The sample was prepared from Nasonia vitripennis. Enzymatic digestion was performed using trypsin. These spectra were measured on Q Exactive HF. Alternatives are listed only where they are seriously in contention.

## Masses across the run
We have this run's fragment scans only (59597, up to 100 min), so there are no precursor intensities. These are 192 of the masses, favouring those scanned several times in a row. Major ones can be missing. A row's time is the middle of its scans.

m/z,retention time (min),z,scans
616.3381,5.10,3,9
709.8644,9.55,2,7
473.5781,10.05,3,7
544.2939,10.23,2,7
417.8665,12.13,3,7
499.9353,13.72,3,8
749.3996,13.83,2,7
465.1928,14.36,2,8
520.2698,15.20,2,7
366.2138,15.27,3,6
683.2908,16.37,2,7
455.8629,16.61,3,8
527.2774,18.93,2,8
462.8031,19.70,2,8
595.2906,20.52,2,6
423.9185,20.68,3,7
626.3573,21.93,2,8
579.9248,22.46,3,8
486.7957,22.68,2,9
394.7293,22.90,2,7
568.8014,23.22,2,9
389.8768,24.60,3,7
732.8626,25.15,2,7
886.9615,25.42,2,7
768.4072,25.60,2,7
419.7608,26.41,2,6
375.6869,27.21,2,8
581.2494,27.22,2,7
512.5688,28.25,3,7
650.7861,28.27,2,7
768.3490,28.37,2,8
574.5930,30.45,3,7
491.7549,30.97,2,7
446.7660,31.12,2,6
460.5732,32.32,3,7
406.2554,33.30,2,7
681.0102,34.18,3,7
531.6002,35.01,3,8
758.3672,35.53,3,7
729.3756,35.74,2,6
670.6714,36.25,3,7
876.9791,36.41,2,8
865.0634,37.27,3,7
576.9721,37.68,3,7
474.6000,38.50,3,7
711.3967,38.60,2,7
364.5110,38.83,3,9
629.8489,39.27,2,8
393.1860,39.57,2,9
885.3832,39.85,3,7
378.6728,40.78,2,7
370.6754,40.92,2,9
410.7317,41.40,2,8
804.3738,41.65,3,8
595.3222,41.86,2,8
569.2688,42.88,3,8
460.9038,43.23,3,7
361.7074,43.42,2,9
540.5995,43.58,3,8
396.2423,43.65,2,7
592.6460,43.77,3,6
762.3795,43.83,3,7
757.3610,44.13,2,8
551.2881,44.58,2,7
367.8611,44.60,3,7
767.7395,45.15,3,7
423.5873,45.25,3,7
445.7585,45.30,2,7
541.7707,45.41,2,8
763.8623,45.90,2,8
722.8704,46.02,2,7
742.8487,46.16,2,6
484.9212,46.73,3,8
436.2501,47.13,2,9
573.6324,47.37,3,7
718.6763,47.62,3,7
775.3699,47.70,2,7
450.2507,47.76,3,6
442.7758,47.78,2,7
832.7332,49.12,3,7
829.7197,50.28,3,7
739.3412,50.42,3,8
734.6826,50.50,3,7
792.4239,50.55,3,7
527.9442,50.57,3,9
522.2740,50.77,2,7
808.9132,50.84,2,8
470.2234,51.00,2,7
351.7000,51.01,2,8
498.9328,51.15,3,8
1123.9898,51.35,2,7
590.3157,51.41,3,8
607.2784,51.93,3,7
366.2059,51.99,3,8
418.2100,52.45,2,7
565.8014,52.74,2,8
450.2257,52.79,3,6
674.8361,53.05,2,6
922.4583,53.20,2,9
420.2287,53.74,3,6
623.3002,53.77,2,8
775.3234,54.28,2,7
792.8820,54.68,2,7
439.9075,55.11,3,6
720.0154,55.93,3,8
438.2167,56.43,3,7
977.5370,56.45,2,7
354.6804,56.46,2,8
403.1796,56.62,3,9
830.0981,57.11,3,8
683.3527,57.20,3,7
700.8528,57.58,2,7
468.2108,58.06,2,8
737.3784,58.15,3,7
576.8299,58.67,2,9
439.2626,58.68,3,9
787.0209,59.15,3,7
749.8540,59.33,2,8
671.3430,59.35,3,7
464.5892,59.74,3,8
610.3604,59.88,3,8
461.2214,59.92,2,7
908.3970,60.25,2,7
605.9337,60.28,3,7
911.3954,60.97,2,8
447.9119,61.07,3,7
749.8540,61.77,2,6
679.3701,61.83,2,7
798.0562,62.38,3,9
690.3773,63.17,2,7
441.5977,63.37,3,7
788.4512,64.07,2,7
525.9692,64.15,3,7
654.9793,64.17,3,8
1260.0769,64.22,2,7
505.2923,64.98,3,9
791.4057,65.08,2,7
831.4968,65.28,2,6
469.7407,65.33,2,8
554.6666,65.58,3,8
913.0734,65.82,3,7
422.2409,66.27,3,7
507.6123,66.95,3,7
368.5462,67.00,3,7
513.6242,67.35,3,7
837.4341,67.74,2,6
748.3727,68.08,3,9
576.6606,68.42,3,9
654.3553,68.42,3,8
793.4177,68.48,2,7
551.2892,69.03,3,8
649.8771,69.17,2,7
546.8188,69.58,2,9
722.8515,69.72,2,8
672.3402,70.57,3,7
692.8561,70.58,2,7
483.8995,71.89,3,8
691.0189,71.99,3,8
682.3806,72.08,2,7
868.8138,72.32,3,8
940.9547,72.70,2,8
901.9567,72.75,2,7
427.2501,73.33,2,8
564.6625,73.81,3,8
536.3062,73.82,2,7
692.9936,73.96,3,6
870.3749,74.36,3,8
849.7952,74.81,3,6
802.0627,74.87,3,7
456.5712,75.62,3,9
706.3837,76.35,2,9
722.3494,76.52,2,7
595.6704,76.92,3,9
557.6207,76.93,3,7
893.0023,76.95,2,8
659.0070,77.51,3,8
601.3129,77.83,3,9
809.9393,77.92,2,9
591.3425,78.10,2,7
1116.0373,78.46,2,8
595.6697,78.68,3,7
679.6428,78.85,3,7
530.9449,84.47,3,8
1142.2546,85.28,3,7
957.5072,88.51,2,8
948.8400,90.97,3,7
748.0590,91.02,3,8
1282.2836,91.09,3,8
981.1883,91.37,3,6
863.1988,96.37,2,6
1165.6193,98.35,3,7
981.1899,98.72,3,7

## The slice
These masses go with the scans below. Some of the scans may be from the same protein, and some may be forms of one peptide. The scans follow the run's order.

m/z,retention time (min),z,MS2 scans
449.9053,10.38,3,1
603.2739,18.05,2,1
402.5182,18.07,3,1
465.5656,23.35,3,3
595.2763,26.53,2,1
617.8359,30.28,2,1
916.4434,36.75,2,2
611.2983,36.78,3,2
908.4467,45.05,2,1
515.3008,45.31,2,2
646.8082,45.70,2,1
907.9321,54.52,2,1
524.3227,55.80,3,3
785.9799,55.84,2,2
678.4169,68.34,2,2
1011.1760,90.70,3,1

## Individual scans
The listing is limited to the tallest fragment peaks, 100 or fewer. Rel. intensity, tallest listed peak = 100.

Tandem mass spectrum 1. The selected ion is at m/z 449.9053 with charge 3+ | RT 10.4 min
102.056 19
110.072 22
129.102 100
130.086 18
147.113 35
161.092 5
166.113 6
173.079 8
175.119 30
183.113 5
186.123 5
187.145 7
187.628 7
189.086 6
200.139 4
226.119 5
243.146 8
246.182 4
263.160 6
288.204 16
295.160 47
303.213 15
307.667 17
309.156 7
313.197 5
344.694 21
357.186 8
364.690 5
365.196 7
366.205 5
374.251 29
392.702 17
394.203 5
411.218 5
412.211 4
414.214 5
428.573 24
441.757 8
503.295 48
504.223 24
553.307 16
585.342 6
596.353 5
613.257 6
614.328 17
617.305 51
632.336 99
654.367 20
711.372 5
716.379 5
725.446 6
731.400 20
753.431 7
Leading candidate: GGNKM(+15.99)IVEEAKR [99%]
Explained peaks: y_1 175.119 | y_2 303.213 | y_3 374.251 | y_3(2+) 187.628 | y_4 503.295 | y_5 632.336 | y_6 731.400 | y_6(2+) 366.205 | b_4 357.186 | b_5 504.223 | b_6 617.305 | b_6(2+) 309.156 | b_7 716.379 | y_4-H2O(2+) 243.146 | y_5-H2O 614.328 | y_5-H2O(2+) 307.667 | b_6-CH4SO 553.307 | b_8-H2O(2+) 414.214 | prec-CH4SO(3+) 428.573 | AK internal 200.139 | immonium E 102.056

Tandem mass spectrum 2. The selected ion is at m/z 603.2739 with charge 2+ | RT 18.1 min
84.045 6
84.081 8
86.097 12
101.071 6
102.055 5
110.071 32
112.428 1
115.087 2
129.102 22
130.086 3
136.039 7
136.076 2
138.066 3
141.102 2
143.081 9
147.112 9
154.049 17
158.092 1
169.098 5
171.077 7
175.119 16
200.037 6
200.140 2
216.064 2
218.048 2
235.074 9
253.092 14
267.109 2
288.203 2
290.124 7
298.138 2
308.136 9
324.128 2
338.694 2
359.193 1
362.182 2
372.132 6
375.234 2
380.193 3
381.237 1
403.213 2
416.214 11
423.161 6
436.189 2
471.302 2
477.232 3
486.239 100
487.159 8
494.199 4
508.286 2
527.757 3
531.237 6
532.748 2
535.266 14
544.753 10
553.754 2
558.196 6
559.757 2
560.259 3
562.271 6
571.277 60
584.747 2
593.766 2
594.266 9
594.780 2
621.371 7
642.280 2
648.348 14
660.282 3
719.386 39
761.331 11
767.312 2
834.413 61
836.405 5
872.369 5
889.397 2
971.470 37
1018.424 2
Leading candidate: SM(+15.99)HDALC(+57.02)TVR [99%]
Explained peaks: y_1 175.119 | y_3 375.234 | y_4 535.266 | y_5 648.348 | y_6 719.386 | y_7 834.413 | y_8 971.470 | y_8(2+) 486.239 | y_9(2+) 559.757 | b_2 235.074 | b_3 372.132 | b_4 487.159 | b_5 558.196 | y_1-NH3 158.092 | y_8-H2O(2+) 477.232 | y_9-CH4SO(2+) 527.757 | b_2-CH4SO 171.077 | b_3-CH4SO 308.136 | b_4-CH4SO 423.161 | b_5-CH4SO 494.199 | b_7-CH4SO 767.312 | prec-CH4SO(2+) 571.277 | prec-H2O(2+) 594.266 | HD internal 253.092 | HDA internal 324.128 | immonium L/I 86.097 | immonium H 110.071 | y_9(2+)+i 560.259

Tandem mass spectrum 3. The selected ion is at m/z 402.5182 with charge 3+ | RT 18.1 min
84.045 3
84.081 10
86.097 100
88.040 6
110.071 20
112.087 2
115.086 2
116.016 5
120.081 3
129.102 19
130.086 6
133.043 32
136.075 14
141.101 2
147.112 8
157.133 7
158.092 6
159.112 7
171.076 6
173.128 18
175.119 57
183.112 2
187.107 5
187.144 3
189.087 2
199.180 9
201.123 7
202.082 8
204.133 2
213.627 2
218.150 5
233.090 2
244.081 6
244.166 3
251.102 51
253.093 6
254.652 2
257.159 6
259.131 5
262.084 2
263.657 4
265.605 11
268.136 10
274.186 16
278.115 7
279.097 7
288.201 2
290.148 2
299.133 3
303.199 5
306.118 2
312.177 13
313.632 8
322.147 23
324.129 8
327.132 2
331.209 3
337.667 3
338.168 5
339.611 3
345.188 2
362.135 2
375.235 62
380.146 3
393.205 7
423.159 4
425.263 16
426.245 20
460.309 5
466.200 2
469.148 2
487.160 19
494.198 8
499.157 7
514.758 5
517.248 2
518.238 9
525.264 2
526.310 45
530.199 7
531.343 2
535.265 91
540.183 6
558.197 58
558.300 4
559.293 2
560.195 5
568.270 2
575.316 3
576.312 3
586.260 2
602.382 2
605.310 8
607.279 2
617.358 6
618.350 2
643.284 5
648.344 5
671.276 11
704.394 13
Same neutral mass as scan 2, in a different charge state and at about the same time. Shared peaks include that scan's b_4, b_5, y_1, y_3, y_4 and y_5.
Leading candidate: SM(+15.99)HDALC(+57.02)TVR [99%]
Explained peaks: y_1 175.119 | y_2 274.186 | y_3 375.235 | y_4 535.265 | y_4(2+) 268.136 | y_5 648.344 | b_4 487.160 | b_4(2+) 244.081 | b_5 558.197 | b_6 671.276 | y_1-NH3 158.092 | y_2-NH3 257.159 | y_4-NH3 518.238 | y_4-H2O(2+) 259.131 | b_2-CH4SO 171.076 | b_4-CH4SO 423.159 | b_4-H2O 469.148 | b_5-CH4SO 494.198 | b_5-H2O 540.183 | b_6-CH4SO 607.279 | a_5 530.199 | a_6 643.284 | TV-CO internal 173.128 | TV-H2O internal 183.112 | TV internal 201.123 | HD internal 253.093 | C(+57.02)T internal 262.084 | HDA internal 324.129 | immonium L/I 86.097 | immonium D 88.040 | immonium H 110.071 | immonium R-NH3 112.087 | immonium C(cam) 133.043

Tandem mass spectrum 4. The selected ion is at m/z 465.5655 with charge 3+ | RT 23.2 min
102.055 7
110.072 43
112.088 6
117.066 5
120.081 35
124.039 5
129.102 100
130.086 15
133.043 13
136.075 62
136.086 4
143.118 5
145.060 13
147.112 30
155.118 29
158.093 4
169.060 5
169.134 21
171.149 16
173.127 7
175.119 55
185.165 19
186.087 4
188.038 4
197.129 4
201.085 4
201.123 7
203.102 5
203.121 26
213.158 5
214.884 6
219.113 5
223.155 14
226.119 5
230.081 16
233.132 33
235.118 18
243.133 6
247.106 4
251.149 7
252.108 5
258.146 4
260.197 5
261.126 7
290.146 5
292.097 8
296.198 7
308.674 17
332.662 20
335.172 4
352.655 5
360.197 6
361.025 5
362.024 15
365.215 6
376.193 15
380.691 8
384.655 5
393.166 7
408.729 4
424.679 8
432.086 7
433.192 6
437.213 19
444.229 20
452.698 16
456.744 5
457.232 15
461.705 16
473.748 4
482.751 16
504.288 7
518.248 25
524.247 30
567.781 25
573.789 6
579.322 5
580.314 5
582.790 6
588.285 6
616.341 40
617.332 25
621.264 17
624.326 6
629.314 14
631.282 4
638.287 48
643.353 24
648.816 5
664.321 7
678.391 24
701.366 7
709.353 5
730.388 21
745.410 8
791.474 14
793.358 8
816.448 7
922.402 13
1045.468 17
Leading candidate: M(+15.99)LVIEEC(+57.02)KNSR [99%]
Explained peaks: y_1 175.119 | y_3 376.193 | y_4 504.288 | y_5 664.321 | y_5(2+) 332.662 | y_6 793.358 | y_7 922.402 | y_7(2+) 461.705 | y_8(2+) 518.248 | y_9(2+) 567.781 | y_10(2+) 624.326 | b_2 261.126 | b_3 360.197 | y_1-NH3 158.093 | y_7-H2O(2+) 452.698 | b_2-CH4SO 197.129 | b_3-CH4SO 296.198 | a_2 233.132 | prec-CH4SO(3+) 444.229 | immonium E 102.055 | immonium R-NH3 112.088 | immonium C(cam) 133.043

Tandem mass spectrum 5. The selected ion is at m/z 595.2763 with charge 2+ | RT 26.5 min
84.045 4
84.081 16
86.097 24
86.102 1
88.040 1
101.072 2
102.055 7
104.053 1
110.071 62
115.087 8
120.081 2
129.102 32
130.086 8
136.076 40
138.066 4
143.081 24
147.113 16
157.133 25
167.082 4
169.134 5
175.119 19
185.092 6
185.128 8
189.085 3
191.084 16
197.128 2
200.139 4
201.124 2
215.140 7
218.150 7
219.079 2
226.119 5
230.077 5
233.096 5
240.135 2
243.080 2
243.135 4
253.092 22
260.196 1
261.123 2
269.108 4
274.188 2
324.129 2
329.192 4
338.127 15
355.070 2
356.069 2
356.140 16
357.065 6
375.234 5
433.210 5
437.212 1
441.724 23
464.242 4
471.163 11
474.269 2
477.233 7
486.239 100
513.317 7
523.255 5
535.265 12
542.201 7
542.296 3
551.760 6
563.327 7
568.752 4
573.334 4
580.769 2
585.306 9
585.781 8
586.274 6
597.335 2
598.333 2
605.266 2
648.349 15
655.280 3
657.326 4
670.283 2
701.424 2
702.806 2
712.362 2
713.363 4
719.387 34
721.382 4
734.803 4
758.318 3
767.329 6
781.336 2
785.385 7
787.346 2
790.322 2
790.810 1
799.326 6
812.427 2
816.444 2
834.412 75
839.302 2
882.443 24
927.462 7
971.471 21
Compared with scan 3, the neutral mass is about 15.99 Da lighter. Recurring here: that scan's y_1, y_2, y_3, y_4 and y_5. Shifted by that mass: scan 3's b_4 to 471.163, b_5 to 542.201, b_6 to 655.280.
Leading candidate: SMHDALC(+57.02)TVR [99%]
Explained peaks: y_1 175.119 | y_2 274.188 | y_3 375.234 | y_4 535.265 | y_5 648.349 | y_6 719.387 | y_7 834.412 | y_8 971.471 | y_8(2+) 486.239 | y_9(2+) 551.760 | b_2 219.079 | b_3 356.140 | b_4 471.163 | b_5 542.201 | b_6 655.280 | y_8-H2O(2+) 477.233 | b_3-H2O 338.127 | a_2 191.084 | prec-H2O(2+) 586.274 | AL-CO internal 157.133 | AL internal 185.128 | TV internal 201.124 | HD internal 253.092 | MH internal 269.108 | HDA internal 324.129 | HDAL internal 437.212 | immonium L/I 86.097 | immonium D 88.040 | immonium M 104.053 | immonium H 110.071

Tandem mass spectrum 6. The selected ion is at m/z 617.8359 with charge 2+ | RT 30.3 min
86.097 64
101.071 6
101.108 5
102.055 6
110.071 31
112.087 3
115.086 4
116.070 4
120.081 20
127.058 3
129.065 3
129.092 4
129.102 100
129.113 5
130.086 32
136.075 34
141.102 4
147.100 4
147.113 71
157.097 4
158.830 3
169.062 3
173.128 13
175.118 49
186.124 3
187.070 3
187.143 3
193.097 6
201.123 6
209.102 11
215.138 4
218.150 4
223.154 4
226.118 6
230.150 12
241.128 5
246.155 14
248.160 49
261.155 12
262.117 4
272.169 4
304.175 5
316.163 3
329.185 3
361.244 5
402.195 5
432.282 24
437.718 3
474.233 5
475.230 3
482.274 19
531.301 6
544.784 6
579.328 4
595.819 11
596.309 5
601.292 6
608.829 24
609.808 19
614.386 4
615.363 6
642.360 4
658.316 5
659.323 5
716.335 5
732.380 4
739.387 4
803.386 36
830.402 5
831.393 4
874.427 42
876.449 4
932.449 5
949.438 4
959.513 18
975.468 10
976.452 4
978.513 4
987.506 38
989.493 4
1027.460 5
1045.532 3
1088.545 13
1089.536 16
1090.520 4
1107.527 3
Leading candidate: TRTDTIDALTK [98%]
Explained peaks: y_1 147.113 | y_2 248.160 | y_3 361.244 | y_4 432.282 | b_4 474.233 | b_7 803.386 | b_7(2+) 402.195 | b_8 874.427 | b_8(2+) 437.718 | b_9 987.506 | b_10 1088.545 | b_10(2+) 544.784 | y_1-H2O 129.102 | y_1-NH3 130.086 | y_2-H2O 230.150 | y_9-H2O 959.513 | b_2-NH3 241.128 | prec-H2O(2+) 608.829 | DA internal 187.070 | TI-CO internal 187.143 | TI internal 215.138 | immonium L/I 86.097 | immonium K 101.108 | immonium R-NH3 112.087 | immonium R 129.113

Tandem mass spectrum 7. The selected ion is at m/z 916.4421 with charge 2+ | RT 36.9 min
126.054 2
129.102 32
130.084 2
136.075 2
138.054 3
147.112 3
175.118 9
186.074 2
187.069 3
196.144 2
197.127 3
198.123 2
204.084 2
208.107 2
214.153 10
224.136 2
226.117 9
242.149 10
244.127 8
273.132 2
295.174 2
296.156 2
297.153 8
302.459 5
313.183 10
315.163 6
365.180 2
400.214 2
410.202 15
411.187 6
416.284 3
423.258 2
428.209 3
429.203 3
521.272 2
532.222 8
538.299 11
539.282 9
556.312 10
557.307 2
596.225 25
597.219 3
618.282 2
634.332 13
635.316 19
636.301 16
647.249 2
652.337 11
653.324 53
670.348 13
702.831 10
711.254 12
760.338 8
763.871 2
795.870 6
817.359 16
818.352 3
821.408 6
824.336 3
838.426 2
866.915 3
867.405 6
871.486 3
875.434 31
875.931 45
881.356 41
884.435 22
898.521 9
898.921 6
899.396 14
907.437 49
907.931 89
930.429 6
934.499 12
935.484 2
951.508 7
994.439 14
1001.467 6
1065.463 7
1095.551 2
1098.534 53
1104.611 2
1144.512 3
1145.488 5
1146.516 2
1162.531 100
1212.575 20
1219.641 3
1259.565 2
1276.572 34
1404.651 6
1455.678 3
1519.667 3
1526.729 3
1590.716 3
Leading candidate: QLADKNPALGIDC(+57.02)M(+15.99)NR [99%]
Explained peaks: y_1 175.118 | y_4 596.225 | y_5 711.254 | y_6 824.336 | y_7 881.356 | y_8 994.439 | y_9 1065.463 | y_10 1162.531 | y_11 1276.572 | y_12 1404.651 | y_12(2+) 702.831 | y_13 1519.667 | y_13(2+) 760.338 | y_14 1590.716 | y_14(2+) 795.870 | b_2 242.149 | b_3 313.183 | b_4 428.209 | b_5 556.312 | b_6 670.348 | b_8 838.426 | b_9 951.508 | y_5-CH4SO 647.249 | y_7-CH4SO 817.359 | y_10-CH4SO 1098.534 | y_10-H2O 1144.512 | y_10-NH3 1145.488 | y_11-CH4SO 1212.575 | y_11-NH3 1259.565 | y_14-CH4SO 1526.729 | y_14-CH4SO(2+) 763.871 | b_2-H2O 224.136 | b_3-H2O 295.174 | b_3-NH3 296.156 | b_4-H2O 410.202 | b_4-NH3 411.187 | b_5-H2O 538.299 | b_5-NH3 539.282 | b_6-H2O 652.337 | b_6-NH3 653.324 | b_8-NH3 821.408 | b_9-NH3 934.499 | b_11-NH3 1104.611 | b_12-NH3 1219.641 | a_2 214.153 | a_4 400.214 | prec-CH4SO(2+) 884.435 | prec-H2O(2+) 907.437 | prec-NH3(2+) 907.931 | AD internal 187.069 | DK internal 244.127 | ADK internal 315.163 | ADKN internal 429.203

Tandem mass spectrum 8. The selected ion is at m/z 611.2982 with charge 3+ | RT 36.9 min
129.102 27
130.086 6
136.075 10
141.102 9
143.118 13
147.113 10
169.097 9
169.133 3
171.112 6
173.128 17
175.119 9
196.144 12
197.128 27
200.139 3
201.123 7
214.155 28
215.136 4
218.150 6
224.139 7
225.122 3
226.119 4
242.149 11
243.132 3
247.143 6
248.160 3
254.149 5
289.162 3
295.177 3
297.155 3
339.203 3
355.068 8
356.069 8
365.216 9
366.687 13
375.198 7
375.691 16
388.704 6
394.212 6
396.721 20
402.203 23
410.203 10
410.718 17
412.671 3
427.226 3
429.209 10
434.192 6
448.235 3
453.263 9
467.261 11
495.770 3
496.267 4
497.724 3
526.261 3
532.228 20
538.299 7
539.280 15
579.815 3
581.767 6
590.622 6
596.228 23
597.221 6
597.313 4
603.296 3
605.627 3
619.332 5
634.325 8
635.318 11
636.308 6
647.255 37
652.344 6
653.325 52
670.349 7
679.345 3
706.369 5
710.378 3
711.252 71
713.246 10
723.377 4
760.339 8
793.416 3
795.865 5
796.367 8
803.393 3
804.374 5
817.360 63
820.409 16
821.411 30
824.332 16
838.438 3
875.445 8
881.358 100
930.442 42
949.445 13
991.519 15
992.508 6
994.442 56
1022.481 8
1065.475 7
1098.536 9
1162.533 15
The same neutral mass as scan 7, at another charge and at about the same time. The peaks in common include scan 7's y_4, y_5, y_6, y_7, y_8, y_9, y_10 and y_14(2+).
Leading candidate: QLADKNPALGIDC(+57.02)M(+15.99)NR [99%]
Explained peaks: y_1 175.119 | y_2 289.162 | y_4 596.228 | y_5 711.252 | y_6 824.332 | y_6(2+) 412.671 | y_7 881.358 | y_8 994.442 | y_8(2+) 497.724 | y_9 1065.475 | y_10 1162.533 | y_10(2+) 581.767 | y_14(2+) 795.865 | b_2 242.149 | b_6 670.349 | b_8 838.438 | y_4-CH4SO 532.228 | y_5-CH4SO 647.255 | y_6-CH4SO 760.339 | y_7-CH4SO 817.360 | y_8-CH4SO 930.442 | y_10-CH4SO 1098.536 | b_2-H2O 224.139 | b_2-NH3 225.122 | b_3-H2O 295.177 | b_4-H2O 410.203 | b_5-H2O 538.299 | b_5-NH3 539.280 | b_6-H2O 652.344 | b_6-NH3 653.325 | b_7-H2O(2+) 375.198 | b_7-NH3(2+) 375.691 | b_8-NH3 821.411 | b_8-H2O(2+) 410.718 | b_9-H2O(2+) 467.261 | b_10-NH3 991.519 | b_10-H2O(2+) 495.770 | b_10-NH3(2+) 496.267 | a_2 214.155 | prec-NH3(3+) 605.627 | PA-CO internal 141.102 | LG-CO internal 143.118 | PA internal 169.097 | LG internal 171.112 | PALG internal 339.203 | ADKN internal 429.209 | y_14(2+)+i 796.367

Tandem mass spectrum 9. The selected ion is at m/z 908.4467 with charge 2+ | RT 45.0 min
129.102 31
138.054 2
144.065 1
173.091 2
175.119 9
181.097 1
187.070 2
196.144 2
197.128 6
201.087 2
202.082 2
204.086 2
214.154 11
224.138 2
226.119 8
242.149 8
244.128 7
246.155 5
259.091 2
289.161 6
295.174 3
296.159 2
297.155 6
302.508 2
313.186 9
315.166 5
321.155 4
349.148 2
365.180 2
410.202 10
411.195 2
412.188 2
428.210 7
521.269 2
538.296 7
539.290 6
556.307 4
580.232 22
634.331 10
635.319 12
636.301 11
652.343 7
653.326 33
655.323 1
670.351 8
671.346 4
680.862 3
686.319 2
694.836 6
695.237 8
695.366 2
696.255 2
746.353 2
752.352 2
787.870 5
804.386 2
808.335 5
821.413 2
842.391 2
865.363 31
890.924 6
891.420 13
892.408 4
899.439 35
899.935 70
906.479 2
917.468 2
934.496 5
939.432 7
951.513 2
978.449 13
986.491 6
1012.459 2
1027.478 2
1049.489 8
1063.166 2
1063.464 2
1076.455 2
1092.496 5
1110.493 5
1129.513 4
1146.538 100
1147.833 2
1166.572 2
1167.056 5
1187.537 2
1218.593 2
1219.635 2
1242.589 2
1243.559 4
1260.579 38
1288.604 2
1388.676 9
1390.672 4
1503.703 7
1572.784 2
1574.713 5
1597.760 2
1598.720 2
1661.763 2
Relative to scan 7, the neutral mass is about 15.99 Da lighter. The peaks in common include that scan's b_2, b_3, b_4, b_5, b_6, b_9 and y_1. Moved by the same mass: that scan's y_4 to 580.232, y_6 to 808.335, y_7 to 865.363, y_8 to 978.449, y_9 to 1049.489.
Leading candidate: QLADKNPALGIDC(+57.02)MNR [99%]
Explained peaks: y_1 175.119 | y_2 289.161 | y_4 580.232 | y_6 808.335 | y_7 865.363 | y_8 978.449 | y_9 1049.489 | y_10 1146.538 | y_11 1260.579 | y_12 1388.676 | y_12(2+) 694.836 | y_13 1503.703 | y_13(2+) 752.352 | y_14(2+) 787.870 | b_2 242.149 | b_3 313.186 | b_4 428.210 | b_5 556.307 | b_6 670.351 | b_9 951.513 | y_10-NH3 1129.513 | y_11-NH3 1243.559 | y_12-NH3(2+) 686.319 | b_2-H2O 224.138 | b_3-H2O 295.174 | b_3-NH3 296.159 | b_4-H2O 410.202 | b_5-H2O 538.296 | b_6-H2O 652.343 | b_6-NH3 653.326 | b_8-NH3 821.413 | b_9-NH3 934.496 | b_12-NH3 1219.635 | a_2 214.154 | prec-H2O(2+) 899.439 | prec-NH3(2+) 899.935 | AD internal 187.070 | DK internal 244.128 | ADK internal 315.166

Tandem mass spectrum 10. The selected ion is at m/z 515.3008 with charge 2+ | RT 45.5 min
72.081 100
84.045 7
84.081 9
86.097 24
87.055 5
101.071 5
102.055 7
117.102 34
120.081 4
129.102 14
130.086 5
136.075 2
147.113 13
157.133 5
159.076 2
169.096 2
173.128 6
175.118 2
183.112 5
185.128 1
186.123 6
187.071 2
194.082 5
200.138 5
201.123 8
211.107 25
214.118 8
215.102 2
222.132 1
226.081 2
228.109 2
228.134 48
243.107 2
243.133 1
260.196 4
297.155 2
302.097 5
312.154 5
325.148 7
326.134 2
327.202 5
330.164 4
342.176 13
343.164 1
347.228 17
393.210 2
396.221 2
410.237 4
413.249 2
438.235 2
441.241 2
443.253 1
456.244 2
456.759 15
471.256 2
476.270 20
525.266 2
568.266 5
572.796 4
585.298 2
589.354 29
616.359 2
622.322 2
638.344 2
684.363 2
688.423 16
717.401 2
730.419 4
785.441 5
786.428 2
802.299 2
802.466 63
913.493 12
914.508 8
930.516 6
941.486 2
Leading candidate: VQNVIESLK [99%]
Explained peaks: y_1 147.113 | y_2 260.196 | y_3 347.228 | y_4 476.270 | y_5 589.354 | y_6 688.423 | y_7 802.466 | y_8 930.516 | b_2 228.134 | b_3 342.176 | b_4 441.241 | y_1-H2O 129.102 | y_1-NH3 130.086 | y_7-NH3 785.441 | y_8-NH3 913.493 | y_8-H2O(2+) 456.759 | b_2-NH3 211.107 | b_3-NH3 325.148 | a_2 200.138 | a_4 413.249 | SL-CO internal 173.128 | SL-H2O internal 183.112 | NV-CO internal 186.123 | SL internal 201.123 | NV internal 214.118 | QN internal 243.107 | IE internal 243.133 | IES-H2O internal 312.154 | NVI internal 327.202 | IES internal 330.164 | NVIE internal 456.244 | immonium V 72.081 | immonium E-H2O 84.045 | immonium K-NH3 84.081 | immonium L/I 86.097 | immonium N 87.055 | immonium Q 101.071 | immonium E 102.055

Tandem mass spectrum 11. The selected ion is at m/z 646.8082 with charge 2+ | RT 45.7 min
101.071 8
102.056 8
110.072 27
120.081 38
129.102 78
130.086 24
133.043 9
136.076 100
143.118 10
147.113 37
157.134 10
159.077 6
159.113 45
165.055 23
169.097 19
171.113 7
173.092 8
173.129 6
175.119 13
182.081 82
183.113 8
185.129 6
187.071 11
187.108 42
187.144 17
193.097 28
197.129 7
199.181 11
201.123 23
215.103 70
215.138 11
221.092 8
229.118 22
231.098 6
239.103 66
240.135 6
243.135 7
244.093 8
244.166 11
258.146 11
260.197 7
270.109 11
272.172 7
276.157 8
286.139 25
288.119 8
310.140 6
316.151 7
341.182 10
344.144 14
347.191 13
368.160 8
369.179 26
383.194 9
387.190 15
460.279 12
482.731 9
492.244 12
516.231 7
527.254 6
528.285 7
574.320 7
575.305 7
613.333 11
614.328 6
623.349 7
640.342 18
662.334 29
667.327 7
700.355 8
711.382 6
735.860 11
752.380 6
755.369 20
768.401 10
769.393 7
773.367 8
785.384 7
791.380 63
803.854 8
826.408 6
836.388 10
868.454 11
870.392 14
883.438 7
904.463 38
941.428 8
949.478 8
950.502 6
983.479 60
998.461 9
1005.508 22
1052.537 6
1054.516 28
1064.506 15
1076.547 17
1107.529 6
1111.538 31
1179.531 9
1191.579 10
Leading candidate: IDDIRSPADAGY [99%]
Explained peaks: y_1 182.081 | y_2 239.103 | y_3 310.140 | y_8 836.388 | y_9 949.478 | y_10 1064.506 | y_11 1179.531 | b_2 229.118 | b_3 344.144 | b_5 613.333 | b_8 868.454 | b_9 983.479 | b_9(2+) 492.244 | b_10 1054.516 | b_11 1111.538 | y_2-H2O 221.092 | a_2 201.123 | a_3 316.151 | DAG internal 244.093 | immonium Y 136.076
Another precursor seems to contribute: VDATIESDLAEK (2+, m/z 645.82): y_1 147.113 | b_2 215.103 | y_2 276.157 | b_3 286.139 | y_3 347.191 | b_4 387.190 | y_4 460.279 | y_5 575.305 | y_6 662.334 | y_7 791.380 | y_8 904.463 | y_9 1005.508 | y_10 1076.547 | y_11 1191.579

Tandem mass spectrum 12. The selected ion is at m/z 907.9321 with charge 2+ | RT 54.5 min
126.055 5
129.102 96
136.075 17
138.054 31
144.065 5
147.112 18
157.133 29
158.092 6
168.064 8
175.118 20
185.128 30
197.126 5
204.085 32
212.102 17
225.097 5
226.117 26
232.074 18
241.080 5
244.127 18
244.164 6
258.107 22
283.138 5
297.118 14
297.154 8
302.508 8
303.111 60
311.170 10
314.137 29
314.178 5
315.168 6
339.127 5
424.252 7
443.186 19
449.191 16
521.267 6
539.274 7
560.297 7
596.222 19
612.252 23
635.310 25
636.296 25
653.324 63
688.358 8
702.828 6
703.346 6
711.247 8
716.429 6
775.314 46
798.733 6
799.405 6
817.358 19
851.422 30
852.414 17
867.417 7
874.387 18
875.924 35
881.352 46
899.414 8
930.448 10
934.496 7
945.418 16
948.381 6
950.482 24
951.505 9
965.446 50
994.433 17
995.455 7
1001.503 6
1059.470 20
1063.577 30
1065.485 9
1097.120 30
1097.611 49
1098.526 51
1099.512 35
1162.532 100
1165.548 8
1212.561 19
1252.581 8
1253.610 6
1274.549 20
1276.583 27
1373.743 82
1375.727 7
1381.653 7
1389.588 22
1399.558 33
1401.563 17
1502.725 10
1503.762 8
Relative to scan 7, the neutral mass is about 17.02 Da lighter. Recurring here: that scan's y_4, y_5, y_7, y_8, y_9, y_10, y_11 and y_12(2+). Moved by the same mass: scan 7's b_6 to 653.324, b_9 to 934.496.
Leading candidate: (-17.03)-QLADKNPALGIDC(+57.02)M(+15.99)NR [99%]
Explained peaks: y_1 175.118 | y_4 596.222 | y_5 711.247 | y_7 881.352 | y_8 994.433 | y_9 1065.485 | y_10 1162.532 | y_11 1276.583 | y_12(2+) 702.828 | y_15(2+) 852.414 | b_5 539.274 | b_6 653.324 | b_9 934.496 | y_1-NH3 158.092 | y_7-CH4SO 817.358 | y_8-CH4SO 930.448 | y_10-CH4SO 1098.526 | b_5-H2O 521.267 | b_6-H2O 635.310 | b_6-NH3 636.296 | a_2 197.126 | prec-CH4SO(2+) 875.924 | prec-NH3(2+) 899.414 | NPA internal 283.138 | ADK internal 315.168
Another precursor seems to contribute: AIELDSQNAVYYC(+57.02)NR (2+, m/z 908.42): b_2 185.128 | y_3 449.191 | y_4 612.252 | y_5 775.314 | y_6 874.387 | y_7 945.418 | y_8 1059.470 | y_10 1274.549 | y_11 1389.588

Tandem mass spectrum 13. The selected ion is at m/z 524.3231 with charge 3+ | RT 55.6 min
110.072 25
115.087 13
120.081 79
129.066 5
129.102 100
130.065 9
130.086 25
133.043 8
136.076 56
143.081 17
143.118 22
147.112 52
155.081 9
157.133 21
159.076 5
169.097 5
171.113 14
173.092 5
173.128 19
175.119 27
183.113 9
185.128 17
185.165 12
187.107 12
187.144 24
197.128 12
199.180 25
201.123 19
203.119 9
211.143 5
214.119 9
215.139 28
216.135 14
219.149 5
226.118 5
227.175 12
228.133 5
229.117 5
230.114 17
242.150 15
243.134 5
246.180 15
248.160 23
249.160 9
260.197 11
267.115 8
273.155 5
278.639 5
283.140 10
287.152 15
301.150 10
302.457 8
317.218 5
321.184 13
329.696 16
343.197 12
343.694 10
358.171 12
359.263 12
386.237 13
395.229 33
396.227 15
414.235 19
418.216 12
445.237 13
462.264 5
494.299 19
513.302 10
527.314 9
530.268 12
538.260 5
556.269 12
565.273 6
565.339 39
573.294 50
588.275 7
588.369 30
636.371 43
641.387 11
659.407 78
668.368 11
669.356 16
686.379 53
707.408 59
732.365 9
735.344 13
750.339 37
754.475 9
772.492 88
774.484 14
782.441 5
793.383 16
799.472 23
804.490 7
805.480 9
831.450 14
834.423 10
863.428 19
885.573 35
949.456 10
Leading candidate: SKTQQILLATQLVK [99%]
Explained peaks: y_1 147.112 | y_2 246.180 | y_3 359.263 | y_5 588.369 | y_6 659.407 | y_7 772.492 | y_8 885.573 | b_2 216.135 | b_4 445.237 | b_5 573.294 | b_5(2+) 287.152 | b_6 686.379 | b_6(2+) 343.694 | b_7 799.472 | y_1-H2O 129.102 | y_1-NH3 130.086 | y_6-H2O 641.387 | y_7-H2O 754.475 | b_4-H2O(2+) 214.119 | b_5-NH3 556.269 | b_5-NH3(2+) 278.639 | b_6-H2O 668.368 | b_6-NH3 669.356 | b_7-NH3 782.441 | ATQ-H2O internal 283.140 | ATQ internal 301.150 | TQL internal 343.197 | TQQ internal 358.171 | LATQ internal 414.235

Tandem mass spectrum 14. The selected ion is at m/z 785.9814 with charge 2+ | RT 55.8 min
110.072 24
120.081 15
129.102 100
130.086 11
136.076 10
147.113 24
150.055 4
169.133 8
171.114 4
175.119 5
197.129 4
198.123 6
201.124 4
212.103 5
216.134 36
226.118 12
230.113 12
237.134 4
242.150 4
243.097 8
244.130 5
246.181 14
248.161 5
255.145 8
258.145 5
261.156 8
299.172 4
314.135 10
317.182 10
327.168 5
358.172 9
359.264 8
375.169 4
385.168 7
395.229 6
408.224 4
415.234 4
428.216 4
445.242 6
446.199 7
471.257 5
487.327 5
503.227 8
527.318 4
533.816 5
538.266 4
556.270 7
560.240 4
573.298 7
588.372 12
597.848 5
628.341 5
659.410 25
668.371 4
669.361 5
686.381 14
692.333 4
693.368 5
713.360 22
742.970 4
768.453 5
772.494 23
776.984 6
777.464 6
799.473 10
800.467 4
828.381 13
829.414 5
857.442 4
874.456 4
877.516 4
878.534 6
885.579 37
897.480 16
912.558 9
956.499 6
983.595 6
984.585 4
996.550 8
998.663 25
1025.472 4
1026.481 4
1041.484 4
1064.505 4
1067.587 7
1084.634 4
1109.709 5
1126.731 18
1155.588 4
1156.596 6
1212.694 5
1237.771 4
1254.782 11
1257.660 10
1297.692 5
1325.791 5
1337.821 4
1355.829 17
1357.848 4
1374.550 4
The same neutral mass as scan 13, at another charge and at about the same time. Shared peaks include that scan's b_7, y_1, y_2, y_3, y_5, y_6, y_7 and y_8.
Leading candidate: SKTQQILLATQLVK [99%]
Explained peaks: y_1 147.113 | y_2 246.181 | y_3 359.264 | y_4 487.327 | y_5 588.372 | y_6 659.410 | y_7 772.494 | y_8 885.579 | y_9 998.663 | y_10 1126.731 | y_11 1254.782 | y_12 1355.829 | b_2 216.134 | b_3 317.182 | b_4 445.242 | b_5 573.298 | b_6 686.381 | b_7 799.473 | b_8 912.558 | b_9 983.595 | b_10 1084.634 | b_11 1212.694 | b_12 1325.791 | y_1-H2O 129.102 | y_1-NH3 130.086 | y_10-NH3 1109.709 | y_11-NH3 1237.771 | y_12-H2O 1337.821 | b_2-H2O 198.123 | b_3-H2O 299.172 | b_4-NH3 428.216 | b_5-NH3 556.270 | b_6-H2O 668.371 | b_6-NH3 669.361 | b_10-H2O(2+) 533.816 | b_11-H2O(2+) 597.848 | prec-H2O(2+) 776.984 | prec-NH3(2+) 777.464 | TQ-H2O internal 212.103 | TQ internal 230.113 | QI internal 242.150 | TQQ internal 358.172 | TQQI internal 471.257
Another precursor seems to contribute: QFTEAVLAPEGTPGR (2+, m/z 786.91): y_1 175.119 | y_7 713.360 | y_9 897.480 | y_10 996.550 | y_11 1067.587

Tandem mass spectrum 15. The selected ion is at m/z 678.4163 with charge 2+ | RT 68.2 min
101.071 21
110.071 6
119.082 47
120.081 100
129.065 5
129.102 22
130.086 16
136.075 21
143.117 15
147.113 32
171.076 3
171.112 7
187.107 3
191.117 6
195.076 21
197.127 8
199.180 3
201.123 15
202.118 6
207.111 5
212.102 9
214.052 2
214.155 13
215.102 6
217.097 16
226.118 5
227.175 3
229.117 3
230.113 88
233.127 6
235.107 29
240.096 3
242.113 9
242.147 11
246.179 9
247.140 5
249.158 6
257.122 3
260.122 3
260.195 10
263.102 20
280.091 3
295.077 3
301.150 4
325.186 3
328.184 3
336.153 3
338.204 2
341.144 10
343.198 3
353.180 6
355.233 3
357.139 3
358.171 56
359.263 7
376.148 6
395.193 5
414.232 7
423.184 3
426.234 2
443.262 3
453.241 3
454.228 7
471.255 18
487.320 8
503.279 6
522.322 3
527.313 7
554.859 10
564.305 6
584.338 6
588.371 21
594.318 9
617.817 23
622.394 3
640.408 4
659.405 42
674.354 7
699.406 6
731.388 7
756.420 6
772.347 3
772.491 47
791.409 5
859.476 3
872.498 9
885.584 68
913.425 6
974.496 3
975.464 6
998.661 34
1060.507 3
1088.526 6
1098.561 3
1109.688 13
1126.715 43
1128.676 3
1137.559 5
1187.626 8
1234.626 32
Relative to scan 13, this peptide measures about 215.13 Da lighter. The peaks in common include that scan's y_1, y_2, y_3, y_5, y_6 and y_7. Shifted by that mass: scan 13's b_4 to 230.113 (b_2 here), b_5 to 358.171 (b_3 here), b_6 to 471.255 (b_4 here), b_7 to 584.338 (b_5 here).
Leading candidate: TQQILLATQLVK [99%]
Explained peaks: y_1 147.113 | y_2 246.179 | y_3 359.263 | y_4 487.320 | y_5 588.371 | y_6 659.405 | y_7 772.491 | y_9 998.661 | y_10 1126.715 | b_2 230.113 | b_3 358.171 | b_4 471.255 | b_5 584.338 | y_1-H2O 129.102 | y_1-NH3 130.086 | y_10-NH3 1109.688 | y_10-H2O(2+) 554.859 | b_2-H2O 212.102 | b_3-NH3 341.144 | b_4-H2O 453.241 | b_4-NH3 454.228 | a_2 202.118 | a_4 443.262 | IL-CO internal 199.180 | QI-CO internal 214.155 | IL internal 227.175 | QI internal 242.147 | QQ internal 257.122 | ATQ internal 301.150 | TQL-H2O internal 325.186 | TQL internal 343.198 | QIL internal 355.233 | LATQ internal 414.232 | immonium Q 101.071

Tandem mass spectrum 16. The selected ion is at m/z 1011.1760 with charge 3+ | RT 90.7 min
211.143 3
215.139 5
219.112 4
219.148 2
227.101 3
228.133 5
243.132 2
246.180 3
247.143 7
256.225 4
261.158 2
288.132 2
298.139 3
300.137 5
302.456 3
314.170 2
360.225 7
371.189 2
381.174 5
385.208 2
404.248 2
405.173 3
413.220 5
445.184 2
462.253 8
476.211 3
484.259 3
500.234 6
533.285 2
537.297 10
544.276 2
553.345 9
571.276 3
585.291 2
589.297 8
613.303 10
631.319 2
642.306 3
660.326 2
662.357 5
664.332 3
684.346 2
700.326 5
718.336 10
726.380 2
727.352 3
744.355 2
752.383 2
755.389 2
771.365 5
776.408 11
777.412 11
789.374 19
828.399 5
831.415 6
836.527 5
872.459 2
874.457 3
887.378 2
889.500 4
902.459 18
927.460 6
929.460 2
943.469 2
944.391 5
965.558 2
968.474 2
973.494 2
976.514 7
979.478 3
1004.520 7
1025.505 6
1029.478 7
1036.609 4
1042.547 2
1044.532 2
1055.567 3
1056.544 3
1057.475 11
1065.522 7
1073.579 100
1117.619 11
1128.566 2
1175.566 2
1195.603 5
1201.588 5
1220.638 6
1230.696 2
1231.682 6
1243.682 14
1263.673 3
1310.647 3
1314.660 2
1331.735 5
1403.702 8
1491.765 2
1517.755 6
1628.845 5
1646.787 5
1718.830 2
Leading candidate: AFADALEAIPMALAENC(+57.02)GLPSINSLSEVK [99%]
Explained peaks: y_2 246.180 | y_4 462.253 | y_6 662.357 | y_7 776.408 | y_8 889.500 | y_9 976.514 | y_10 1073.579 | y_10(2+) 537.297 | y_12 1243.682 | y_13 1403.702 | y_14 1517.755 | y_15 1646.787 | y_20(2+) 1065.522 | b_2 219.112 | b_4 405.173 | b_5 476.211 | b_6 589.297 | b_7 718.336 | b_8 789.374 | b_9 902.459 | b_12 1201.588 | b_13 1314.660 | y_8-NH3 872.459 | y_10-H2O 1055.567 | y_10-NH3 1056.544 | b_6-H2O 571.276 | b_7-H2O 700.326 | b_8-H2O 771.365 | a_9 874.457 | IP internal 211.143 | LE-CO internal 215.139 | IN internal 228.133 | LE internal 243.132 | PMA internal 300.137 | ALE internal 314.170 | ADAL internal 371.189 | ALEA internal 385.208 | AIPM internal 413.220 | NC(+57.02)GL internal 445.184 | PMALA internal 484.259 | y_7+i 777.412

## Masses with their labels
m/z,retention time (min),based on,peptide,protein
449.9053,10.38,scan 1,GGNKM(+15.99)IVEEAKR,T-complex protein 1 subunit epsilon (A0A7M7G6V9)
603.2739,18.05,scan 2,SM(+15.99)HDALC(+57.02)TVR,T-complex protein 1 subunit epsilon (A0A7M7G6V9)
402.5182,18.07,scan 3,SM(+15.99)HDALC(+57.02)TVR,T-complex protein 1 subunit epsilon (A0A7M7G6V9)
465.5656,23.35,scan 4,M(+15.99)LVIEEC(+57.02)KNSR,T-complex protein 1 subunit epsilon (A0A7M7G6V9)
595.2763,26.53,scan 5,SMHDALC(+57.02)TVR,T-complex protein 1 subunit epsilon (A0A7M7G6V9)
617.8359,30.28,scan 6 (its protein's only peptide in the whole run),TRTDTIDALTK,Protein CutA homolog (A0A7M7G988) (rests on one peptide)
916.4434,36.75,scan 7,QLADKNPALGIDC(+57.02)M(+15.99)NR,T-complex protein 1 subunit epsilon (A0A7M7G6V9)
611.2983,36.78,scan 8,QLADKNPALGIDC(+57.02)M(+15.99)NR,T-complex protein 1 subunit epsilon (A0A7M7G6V9)
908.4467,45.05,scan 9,QLADKNPALGIDC(+57.02)MNR,T-complex protein 1 subunit epsilon (A0A7M7G6V9)
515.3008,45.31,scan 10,VQNVIESLK,T-complex protein 1 subunit epsilon (A0A7M7G6V9)
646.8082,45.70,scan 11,IDDIRSPADAGY,T-complex protein 1 subunit epsilon (A0A7M7G6V9)
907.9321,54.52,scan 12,(-17.03)-QLADKNPALGIDC(+57.02)M(+15.99)NR,T-complex protein 1 subunit epsilon (A0A7M7G6V9)
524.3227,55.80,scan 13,SKTQQILLATQLVK,T-complex protein 1 subunit epsilon (A0A7M7G6V9)
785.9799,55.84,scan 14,SKTQQILLATQLVK,T-complex protein 1 subunit epsilon (A0A7M7G6V9)
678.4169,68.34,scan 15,TQQILLATQLVK,T-complex protein 1 subunit epsilon (A0A7M7G6V9)
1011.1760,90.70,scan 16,AFADALEAIPMALAENC(+57.02)GLPSINSLSEVK,T-complex protein 1 subunit epsilon (A0A7M7G6V9)

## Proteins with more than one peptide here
- Scans 1, 2, 3, 4, 5, 7, 8, 9, 10, 11, 12, 13, 14, 15 and 16: 9 peptides of T-complex protein 1 subunit epsilon (100115898, A0A7M7G6V9). These scans cover residues 372-382, 390-411, 451-479, 482-497, 504-526 and 531-542 of its 542 residues.